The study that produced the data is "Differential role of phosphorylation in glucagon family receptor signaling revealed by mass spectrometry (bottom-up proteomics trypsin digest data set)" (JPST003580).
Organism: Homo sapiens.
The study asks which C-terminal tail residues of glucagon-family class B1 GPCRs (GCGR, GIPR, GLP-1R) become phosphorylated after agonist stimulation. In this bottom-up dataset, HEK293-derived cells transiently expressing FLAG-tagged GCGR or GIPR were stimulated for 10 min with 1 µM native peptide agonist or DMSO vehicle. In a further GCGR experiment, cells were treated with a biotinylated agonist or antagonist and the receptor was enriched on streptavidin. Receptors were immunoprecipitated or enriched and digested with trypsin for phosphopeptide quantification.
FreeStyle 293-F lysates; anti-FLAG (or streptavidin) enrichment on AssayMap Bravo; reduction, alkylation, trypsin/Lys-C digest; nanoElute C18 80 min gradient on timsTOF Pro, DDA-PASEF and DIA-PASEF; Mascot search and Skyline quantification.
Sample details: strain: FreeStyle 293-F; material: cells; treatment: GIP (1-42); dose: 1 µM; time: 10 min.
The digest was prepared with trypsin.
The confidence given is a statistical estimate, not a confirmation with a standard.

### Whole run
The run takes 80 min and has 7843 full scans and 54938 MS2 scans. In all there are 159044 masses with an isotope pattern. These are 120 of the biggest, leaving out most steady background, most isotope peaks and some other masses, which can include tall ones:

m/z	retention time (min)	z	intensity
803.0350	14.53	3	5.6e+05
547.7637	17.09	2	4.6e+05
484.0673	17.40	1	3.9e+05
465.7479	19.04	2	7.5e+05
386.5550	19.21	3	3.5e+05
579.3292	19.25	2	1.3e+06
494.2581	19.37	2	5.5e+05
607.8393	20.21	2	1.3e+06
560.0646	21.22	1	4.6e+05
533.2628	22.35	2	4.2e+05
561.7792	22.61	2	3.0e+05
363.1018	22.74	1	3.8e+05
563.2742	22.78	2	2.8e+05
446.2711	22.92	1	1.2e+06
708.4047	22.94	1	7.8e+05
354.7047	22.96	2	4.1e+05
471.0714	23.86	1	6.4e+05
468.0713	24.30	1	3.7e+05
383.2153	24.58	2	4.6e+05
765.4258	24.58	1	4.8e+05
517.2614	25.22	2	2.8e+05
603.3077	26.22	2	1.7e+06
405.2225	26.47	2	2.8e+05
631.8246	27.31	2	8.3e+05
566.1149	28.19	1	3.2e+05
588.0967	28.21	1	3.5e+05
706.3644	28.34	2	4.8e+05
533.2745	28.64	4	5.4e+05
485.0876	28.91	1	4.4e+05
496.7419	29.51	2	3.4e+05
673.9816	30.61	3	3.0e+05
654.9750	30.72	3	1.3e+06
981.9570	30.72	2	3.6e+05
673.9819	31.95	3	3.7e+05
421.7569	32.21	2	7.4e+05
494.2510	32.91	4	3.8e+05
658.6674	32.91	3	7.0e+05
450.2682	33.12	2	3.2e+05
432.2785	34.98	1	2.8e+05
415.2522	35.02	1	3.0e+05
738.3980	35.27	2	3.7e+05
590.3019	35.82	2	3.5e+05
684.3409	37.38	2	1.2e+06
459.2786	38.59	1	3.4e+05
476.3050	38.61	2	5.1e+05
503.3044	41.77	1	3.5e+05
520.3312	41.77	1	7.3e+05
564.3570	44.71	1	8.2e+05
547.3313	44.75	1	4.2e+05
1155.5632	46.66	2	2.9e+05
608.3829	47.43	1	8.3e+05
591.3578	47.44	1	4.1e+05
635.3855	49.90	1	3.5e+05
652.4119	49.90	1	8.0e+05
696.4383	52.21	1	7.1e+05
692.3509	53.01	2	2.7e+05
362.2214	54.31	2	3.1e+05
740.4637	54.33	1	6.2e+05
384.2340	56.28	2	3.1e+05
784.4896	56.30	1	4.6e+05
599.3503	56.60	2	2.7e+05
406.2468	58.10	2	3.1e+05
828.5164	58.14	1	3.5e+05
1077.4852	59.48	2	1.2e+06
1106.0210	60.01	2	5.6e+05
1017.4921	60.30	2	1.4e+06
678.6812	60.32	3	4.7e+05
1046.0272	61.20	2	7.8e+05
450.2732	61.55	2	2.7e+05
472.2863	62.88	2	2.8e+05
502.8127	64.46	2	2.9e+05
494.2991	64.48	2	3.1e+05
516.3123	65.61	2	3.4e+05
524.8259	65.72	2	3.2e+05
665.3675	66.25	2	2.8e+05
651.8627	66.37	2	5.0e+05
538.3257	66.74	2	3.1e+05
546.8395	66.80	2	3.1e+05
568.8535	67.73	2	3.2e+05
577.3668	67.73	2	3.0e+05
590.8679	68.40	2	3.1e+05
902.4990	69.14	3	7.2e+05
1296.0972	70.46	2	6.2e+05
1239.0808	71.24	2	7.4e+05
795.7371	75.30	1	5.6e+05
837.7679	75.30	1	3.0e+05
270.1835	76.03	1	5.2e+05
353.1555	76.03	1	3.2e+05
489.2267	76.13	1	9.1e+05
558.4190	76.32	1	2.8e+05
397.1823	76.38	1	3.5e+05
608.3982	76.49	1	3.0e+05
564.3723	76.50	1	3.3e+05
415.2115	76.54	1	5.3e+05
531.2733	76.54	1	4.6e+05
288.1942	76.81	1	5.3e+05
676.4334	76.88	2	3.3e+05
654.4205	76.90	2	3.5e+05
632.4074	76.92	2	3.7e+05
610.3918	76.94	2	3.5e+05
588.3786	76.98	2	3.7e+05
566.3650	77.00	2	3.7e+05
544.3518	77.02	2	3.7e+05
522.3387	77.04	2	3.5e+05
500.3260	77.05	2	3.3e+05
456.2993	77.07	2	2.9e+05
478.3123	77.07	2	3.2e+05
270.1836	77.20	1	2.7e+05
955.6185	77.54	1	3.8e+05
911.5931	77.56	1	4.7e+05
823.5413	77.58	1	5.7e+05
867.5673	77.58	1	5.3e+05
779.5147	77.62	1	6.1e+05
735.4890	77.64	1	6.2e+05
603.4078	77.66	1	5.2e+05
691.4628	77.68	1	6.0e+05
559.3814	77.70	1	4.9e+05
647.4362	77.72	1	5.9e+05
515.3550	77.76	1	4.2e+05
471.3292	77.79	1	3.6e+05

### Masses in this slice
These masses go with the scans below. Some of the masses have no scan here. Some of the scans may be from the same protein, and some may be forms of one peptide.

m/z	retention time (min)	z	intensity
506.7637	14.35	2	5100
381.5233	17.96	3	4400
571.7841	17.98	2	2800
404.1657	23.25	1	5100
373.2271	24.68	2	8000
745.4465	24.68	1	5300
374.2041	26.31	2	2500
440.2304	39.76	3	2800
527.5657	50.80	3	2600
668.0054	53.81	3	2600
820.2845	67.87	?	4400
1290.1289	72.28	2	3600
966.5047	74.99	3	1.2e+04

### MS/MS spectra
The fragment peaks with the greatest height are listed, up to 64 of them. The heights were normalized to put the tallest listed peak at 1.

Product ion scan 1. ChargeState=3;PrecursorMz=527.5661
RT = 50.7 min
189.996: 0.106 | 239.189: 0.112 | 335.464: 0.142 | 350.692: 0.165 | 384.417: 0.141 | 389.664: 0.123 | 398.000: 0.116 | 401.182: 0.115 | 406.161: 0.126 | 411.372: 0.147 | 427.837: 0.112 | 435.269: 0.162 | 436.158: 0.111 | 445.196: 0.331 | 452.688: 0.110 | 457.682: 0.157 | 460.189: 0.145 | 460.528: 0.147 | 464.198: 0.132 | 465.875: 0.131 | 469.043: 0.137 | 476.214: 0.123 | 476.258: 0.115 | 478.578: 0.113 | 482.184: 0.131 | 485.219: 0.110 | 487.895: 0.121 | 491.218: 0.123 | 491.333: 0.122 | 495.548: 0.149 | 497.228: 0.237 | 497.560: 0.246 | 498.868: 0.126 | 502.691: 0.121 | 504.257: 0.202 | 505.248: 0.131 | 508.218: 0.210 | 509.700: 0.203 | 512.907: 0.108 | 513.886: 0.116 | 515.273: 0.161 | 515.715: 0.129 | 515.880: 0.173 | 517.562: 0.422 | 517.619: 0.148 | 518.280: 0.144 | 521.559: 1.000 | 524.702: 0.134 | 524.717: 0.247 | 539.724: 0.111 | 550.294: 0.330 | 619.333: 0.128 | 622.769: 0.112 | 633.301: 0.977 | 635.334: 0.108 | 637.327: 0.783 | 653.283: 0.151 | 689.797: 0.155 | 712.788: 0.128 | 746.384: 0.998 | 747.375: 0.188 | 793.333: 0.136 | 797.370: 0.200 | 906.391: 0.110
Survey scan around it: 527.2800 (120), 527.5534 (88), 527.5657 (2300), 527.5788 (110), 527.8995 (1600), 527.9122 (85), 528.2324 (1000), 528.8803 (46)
Peptide: ARFEELC(+57.02)SDLFR plus a calcium ion in place of two protons (+37.947 Da), site not determined - 40%
Fragment matches: 435.269 [y3+] | 476.258 [a4+] | 504.257 [b4+] | 521.559 [precursor-H2O+++] | 550.294 [y4+] | 637.327 [y5+] | 797.370 [y6+]

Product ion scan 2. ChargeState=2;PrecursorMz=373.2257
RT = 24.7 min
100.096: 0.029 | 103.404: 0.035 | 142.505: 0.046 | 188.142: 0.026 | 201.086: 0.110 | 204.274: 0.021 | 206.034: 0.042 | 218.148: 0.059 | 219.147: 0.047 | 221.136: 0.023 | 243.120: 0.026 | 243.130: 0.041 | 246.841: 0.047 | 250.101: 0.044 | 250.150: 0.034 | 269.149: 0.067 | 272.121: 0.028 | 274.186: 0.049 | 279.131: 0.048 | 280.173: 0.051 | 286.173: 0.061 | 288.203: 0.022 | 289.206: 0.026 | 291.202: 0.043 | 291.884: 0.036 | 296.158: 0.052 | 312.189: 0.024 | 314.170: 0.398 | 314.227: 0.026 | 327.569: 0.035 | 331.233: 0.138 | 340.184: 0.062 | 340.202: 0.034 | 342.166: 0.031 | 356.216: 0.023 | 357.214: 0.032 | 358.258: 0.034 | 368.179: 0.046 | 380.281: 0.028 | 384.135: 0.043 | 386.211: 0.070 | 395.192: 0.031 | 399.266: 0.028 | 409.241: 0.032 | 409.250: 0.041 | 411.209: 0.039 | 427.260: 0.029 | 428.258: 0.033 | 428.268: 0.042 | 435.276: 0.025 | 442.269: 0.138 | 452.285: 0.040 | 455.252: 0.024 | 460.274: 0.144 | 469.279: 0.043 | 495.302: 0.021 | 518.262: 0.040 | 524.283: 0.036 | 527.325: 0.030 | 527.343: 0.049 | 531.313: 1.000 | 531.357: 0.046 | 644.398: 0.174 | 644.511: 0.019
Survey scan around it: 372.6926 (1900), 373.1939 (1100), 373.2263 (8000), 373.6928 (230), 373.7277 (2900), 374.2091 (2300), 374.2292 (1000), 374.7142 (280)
Peptide: TLAEIAK - 95%
Fragment matches: 201.086 [internal-AE] | 218.148 [y2+] | 286.173 [b3+] | 296.158 [internal-LAE-H2O] | 314.170 [internal-LAE] | 331.233 [y3+] | 442.269 [y4-H2O+] | 460.274 [y4+] | 531.313 [y5+] | 644.398 [y6+]

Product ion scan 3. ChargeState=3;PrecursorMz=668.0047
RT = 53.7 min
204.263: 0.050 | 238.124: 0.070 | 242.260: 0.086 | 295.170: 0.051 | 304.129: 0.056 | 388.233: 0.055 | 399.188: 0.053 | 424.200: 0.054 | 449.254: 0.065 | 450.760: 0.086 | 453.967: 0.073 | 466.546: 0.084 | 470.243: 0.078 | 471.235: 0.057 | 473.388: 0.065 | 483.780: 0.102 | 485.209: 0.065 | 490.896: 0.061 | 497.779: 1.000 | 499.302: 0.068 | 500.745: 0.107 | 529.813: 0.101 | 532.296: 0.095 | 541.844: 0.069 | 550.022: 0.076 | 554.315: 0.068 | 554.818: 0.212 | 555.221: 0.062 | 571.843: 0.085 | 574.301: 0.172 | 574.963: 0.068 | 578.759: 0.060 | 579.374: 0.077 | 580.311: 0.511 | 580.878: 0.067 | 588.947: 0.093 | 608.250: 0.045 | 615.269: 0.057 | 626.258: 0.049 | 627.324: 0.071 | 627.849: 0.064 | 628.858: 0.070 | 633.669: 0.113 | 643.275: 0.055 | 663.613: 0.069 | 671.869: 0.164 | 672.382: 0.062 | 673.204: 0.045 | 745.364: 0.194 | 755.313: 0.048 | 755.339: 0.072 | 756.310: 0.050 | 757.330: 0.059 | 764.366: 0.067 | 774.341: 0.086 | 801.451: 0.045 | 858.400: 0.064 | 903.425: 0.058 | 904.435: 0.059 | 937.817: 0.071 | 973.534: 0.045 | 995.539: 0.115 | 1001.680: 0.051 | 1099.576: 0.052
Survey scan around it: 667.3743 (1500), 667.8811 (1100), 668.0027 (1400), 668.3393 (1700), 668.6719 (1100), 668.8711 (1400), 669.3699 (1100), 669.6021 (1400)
Peptide: SAPWNSFLPPPPPM(+57.02)PGPR - 35%
Fragment matches: 424.200 [b4-H2O+] | 626.258 [b6-NH3+] | 643.275 [b6+] | 903.425 [b8+] | 904.435 [b8+ isotope] | 1099.576 [y10+]

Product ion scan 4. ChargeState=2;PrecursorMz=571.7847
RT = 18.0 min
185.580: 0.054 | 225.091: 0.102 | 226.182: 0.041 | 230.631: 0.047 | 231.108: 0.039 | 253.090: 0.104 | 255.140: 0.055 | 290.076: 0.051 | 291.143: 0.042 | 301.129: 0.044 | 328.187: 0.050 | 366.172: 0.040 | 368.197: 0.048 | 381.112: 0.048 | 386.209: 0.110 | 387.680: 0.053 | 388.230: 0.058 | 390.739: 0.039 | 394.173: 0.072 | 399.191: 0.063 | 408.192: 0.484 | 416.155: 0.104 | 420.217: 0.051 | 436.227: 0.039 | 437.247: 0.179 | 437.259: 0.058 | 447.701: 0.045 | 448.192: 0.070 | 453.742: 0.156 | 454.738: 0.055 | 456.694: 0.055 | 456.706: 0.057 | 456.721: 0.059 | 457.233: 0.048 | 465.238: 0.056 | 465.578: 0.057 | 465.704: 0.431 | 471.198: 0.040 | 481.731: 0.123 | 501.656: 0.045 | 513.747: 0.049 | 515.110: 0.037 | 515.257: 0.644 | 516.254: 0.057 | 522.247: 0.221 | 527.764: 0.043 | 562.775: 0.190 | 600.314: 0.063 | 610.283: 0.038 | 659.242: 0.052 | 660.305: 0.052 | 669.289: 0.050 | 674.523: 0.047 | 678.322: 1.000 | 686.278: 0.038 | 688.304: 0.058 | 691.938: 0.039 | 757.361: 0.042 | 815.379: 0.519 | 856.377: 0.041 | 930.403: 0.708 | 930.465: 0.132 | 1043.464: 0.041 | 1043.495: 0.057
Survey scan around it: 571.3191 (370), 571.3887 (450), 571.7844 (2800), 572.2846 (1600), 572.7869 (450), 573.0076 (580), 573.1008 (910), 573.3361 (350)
Peptide: DLVHGNVC(+57.02)TK - 80%
Fragment matches: 328.187 [b3+] | 368.197 [b7++] | 399.191 [y7-H2O++] | 408.192 [y3+] | 465.238 [b4+] | 562.775 [precursor-H2O++] | 660.305 [y6-H2O+] | 678.322 [y6+] | 815.379 [y7+]

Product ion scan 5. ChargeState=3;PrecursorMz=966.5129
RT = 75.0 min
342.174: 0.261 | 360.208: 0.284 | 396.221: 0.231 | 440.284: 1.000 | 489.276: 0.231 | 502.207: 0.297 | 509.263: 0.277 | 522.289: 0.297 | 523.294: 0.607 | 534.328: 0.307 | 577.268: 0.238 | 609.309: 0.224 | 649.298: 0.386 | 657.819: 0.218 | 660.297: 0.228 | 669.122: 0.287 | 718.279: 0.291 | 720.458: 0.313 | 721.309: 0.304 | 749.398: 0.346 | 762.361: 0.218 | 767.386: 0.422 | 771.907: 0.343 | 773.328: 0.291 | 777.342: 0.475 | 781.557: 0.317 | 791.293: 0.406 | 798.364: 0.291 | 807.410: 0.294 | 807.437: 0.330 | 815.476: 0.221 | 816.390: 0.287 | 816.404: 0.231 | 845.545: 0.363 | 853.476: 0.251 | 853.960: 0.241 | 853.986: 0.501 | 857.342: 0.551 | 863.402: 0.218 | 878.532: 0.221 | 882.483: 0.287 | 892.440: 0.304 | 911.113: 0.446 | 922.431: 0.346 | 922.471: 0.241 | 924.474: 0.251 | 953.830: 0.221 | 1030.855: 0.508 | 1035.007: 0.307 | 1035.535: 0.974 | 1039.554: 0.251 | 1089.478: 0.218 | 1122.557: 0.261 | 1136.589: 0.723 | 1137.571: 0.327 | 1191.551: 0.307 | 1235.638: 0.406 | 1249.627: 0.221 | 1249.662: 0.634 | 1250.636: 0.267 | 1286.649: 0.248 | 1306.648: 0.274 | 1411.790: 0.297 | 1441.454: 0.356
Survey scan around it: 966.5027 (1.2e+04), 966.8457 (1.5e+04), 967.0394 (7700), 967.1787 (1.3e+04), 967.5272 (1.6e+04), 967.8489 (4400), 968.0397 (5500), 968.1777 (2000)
Peptide: NVLIFDLGGGTFDVSILTIDDGIFEVK - 90%
Fragment matches: 440.284 [b4+] | 509.263 [y9-H2O++] | 522.289 [y4+] | 807.437 [y7+] | 815.476 [b7+] | 1035.535 [y9+] | 1136.589 [y10+] | 1249.662 [y11+]

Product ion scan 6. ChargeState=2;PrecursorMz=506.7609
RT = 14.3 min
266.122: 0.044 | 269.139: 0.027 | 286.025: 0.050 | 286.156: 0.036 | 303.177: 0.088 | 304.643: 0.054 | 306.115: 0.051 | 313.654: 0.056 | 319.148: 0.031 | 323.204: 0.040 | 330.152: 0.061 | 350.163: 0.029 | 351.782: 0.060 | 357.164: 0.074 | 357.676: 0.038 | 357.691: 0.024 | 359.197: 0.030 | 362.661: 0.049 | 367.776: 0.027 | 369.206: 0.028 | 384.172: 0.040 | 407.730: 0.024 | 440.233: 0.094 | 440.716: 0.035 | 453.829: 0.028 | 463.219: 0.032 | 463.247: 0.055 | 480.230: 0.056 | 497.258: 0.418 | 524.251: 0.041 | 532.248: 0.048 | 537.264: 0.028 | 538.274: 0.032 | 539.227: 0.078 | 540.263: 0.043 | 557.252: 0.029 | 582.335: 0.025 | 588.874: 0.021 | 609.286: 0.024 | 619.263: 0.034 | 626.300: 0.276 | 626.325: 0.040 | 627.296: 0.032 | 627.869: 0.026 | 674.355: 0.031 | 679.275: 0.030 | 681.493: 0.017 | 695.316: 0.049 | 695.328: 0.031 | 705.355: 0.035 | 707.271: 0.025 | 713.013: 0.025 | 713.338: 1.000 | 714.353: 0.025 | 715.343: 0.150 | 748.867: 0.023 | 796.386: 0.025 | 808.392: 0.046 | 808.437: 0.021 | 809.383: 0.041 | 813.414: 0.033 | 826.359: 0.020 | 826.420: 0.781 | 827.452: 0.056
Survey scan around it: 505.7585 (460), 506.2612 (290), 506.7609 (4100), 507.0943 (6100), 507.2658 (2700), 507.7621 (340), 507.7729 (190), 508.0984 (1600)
Peptide: SVLSEGHQR - 99%
Fragment matches: 266.122 [internal-HQ] | 303.177 [y2+] | 313.654 [y5++] | 440.233 [y3+] | 463.247 [y8++] | 480.230 [y4-NH3+] | 497.258 [y4+] | 626.300 [y5+] | 695.316 [y6-H2O+] | 713.338 [y6+] | 809.383 [y7-NH3+] | 826.420 [y7+]

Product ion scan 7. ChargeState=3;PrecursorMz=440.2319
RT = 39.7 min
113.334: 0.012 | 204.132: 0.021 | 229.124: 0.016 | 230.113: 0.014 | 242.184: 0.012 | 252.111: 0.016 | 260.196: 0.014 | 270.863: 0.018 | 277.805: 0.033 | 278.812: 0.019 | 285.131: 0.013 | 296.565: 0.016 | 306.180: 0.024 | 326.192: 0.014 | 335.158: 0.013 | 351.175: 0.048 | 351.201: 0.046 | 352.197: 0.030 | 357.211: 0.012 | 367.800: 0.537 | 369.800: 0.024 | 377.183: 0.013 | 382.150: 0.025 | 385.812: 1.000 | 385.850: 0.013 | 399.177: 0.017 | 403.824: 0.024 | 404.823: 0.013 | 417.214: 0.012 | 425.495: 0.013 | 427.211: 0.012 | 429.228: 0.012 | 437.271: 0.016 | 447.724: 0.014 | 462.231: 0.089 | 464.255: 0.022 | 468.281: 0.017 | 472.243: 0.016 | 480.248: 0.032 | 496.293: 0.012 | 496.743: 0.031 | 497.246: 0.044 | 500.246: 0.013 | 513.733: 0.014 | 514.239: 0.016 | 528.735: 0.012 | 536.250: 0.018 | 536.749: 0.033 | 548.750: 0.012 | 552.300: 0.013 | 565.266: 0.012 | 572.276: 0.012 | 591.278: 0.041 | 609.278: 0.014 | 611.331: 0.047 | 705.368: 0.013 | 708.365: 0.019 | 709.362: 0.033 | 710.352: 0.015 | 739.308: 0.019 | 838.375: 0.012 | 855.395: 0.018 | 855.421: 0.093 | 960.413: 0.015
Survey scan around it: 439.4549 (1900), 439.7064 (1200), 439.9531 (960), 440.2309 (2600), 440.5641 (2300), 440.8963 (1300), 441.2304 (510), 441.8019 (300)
Peptide: no peptide assigned

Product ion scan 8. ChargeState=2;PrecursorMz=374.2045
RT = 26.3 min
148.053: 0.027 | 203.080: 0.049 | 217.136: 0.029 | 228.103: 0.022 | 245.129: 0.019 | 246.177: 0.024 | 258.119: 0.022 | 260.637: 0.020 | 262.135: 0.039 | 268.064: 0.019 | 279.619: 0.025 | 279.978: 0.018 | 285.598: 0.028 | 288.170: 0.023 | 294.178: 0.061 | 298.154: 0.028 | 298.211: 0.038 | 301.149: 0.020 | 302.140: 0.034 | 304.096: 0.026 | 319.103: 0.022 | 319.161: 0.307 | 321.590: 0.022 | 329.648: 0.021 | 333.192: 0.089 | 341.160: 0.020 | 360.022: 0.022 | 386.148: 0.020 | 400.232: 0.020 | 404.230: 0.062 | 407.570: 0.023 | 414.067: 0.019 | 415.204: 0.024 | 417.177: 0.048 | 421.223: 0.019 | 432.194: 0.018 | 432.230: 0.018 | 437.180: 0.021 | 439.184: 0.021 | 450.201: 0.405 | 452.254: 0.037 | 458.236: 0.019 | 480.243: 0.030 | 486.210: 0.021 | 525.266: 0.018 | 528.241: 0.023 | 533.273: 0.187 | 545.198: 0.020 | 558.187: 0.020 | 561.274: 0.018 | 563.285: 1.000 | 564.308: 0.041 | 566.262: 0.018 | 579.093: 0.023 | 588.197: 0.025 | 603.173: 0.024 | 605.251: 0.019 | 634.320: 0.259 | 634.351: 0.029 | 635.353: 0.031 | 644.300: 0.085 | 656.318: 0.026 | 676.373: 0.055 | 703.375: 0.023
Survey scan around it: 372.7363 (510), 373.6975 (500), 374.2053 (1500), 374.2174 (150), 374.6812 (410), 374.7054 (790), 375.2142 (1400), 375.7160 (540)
Peptide: AILMGDK - 99%
Fragment matches: 262.135 [y2+] | 298.211 [b3+] | 301.149 [y3-H2O+] | 304.096 [internal-MGD] | 319.161 [y3+] | 417.177 [internal-LMGD] | 432.194 [y4-H2O+] | 450.201 [y4+] | 563.285 [y5+] | 676.373 [y6+]

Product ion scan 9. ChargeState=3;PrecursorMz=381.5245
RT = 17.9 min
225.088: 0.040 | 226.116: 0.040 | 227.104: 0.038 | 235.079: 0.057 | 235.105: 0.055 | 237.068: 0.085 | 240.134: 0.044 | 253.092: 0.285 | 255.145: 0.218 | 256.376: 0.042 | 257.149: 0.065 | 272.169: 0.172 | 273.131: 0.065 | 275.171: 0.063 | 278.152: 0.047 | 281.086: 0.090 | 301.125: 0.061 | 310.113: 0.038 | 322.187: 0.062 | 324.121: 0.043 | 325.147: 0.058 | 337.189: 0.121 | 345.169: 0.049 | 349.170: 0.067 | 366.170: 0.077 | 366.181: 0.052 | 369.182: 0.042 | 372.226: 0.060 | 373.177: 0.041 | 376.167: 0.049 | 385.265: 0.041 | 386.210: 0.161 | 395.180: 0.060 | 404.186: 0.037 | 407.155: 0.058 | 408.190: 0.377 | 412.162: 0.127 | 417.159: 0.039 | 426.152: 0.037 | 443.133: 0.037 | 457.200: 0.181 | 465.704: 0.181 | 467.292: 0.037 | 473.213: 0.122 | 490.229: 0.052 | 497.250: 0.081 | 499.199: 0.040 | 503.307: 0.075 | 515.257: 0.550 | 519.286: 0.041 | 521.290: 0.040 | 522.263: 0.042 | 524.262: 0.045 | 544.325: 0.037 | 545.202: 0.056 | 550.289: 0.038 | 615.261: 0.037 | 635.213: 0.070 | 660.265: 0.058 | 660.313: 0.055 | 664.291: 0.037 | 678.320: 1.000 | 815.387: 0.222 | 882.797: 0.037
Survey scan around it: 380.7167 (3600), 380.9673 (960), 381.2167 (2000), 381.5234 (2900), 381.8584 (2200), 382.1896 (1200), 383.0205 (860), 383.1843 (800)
Peptide: DLVHGNVC(+57.02)TK - 90%
Fragment matches: 408.190 [y3+] | 490.229 [y4-NH3+] | 522.263 [b5+] | 660.313 [y6-H2O+] | 678.320 [y6+] | 815.387 [y7+]

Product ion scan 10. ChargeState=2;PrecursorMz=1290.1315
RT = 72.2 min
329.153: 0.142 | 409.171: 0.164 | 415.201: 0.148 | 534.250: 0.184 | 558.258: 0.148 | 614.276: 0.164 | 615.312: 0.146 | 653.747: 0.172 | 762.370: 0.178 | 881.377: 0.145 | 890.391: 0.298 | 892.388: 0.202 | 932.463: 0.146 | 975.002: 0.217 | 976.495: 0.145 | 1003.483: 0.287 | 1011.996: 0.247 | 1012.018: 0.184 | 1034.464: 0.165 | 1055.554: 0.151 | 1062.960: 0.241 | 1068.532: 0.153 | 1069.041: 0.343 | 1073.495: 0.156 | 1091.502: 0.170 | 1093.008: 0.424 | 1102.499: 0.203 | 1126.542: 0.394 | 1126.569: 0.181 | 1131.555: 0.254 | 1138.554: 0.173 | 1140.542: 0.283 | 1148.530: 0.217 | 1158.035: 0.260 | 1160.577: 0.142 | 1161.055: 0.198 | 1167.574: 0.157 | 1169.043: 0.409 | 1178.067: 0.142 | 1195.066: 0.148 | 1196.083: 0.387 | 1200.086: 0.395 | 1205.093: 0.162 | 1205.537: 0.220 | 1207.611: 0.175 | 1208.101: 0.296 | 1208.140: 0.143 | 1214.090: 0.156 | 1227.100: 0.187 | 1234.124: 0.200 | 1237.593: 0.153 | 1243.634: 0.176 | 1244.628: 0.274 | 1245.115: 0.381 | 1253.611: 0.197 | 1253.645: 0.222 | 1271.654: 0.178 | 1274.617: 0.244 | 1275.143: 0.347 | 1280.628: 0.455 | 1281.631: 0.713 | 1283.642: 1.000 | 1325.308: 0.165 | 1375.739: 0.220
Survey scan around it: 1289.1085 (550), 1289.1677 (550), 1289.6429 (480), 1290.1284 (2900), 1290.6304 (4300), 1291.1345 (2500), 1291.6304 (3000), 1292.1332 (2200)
Peptide: RTLSSSTQASLEIDSLFEGIDFY - 60%
Fragment matches: 329.153 [y2+] | 614.276 [y5+] | 615.312 [b6-NH3+] | 890.391 [y7+] | 932.463 [b9+] | 1003.483 [y8+] | 1011.996 [b19++] | 1068.532 [b20++] | 1069.041 [b20++ isotope] | 1205.537 [y10+] | 1243.634 [b12-H2O+] | 1244.628 [b12-NH3+] | 1281.631 [precursor-NH3++]

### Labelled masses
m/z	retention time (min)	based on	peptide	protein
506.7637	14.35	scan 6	SVLSEGHQR	CIAO1
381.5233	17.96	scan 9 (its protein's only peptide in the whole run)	DLVHGNVC(+57.02)TK	JAK1 (rests on one peptide)
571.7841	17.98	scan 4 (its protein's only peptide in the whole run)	DLVHGNVC(+57.02)TK (uncertain)	JAK1, if the peptide is right (rests on one peptide)
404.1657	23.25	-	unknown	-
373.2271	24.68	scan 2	TLAEIAK	NONO (or a close relative)
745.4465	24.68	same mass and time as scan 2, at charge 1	TLAEIAK	NONO (or a close relative)
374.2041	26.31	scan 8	AILMGDK	HSPA1A (or a close relative)
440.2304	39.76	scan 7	unknown	-
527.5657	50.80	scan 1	ARFEELC(+57.02)SDLFR plus a calcium ion in place of two protons (+37.947 Da), site not determined (only a guess)	HSPA1A (or a close relative), if the peptide is right
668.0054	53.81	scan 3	SAPWNSFLPPPPPM(+57.02)PGPR (only a guess)	SMN1, if the peptide is right
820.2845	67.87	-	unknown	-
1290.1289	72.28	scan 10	RTLSSSTQASLEIDSLFEGIDFY (uncertain)	HSPA1A, if the peptide is right
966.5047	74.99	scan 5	NVLIFDLGGGTFDVSILTIDDGIFEVK	HSPA1A

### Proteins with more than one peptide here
- Scans 5 and 8: 2 peptides of Heat shock 70 kDa protein 1A (HSPA1A, P0DMV8). These scans cover residues 194-220 and 378-384 of its 641 residues. 1 of the peptides could also come from a close relative. Scans 1 and 10 may belong here too.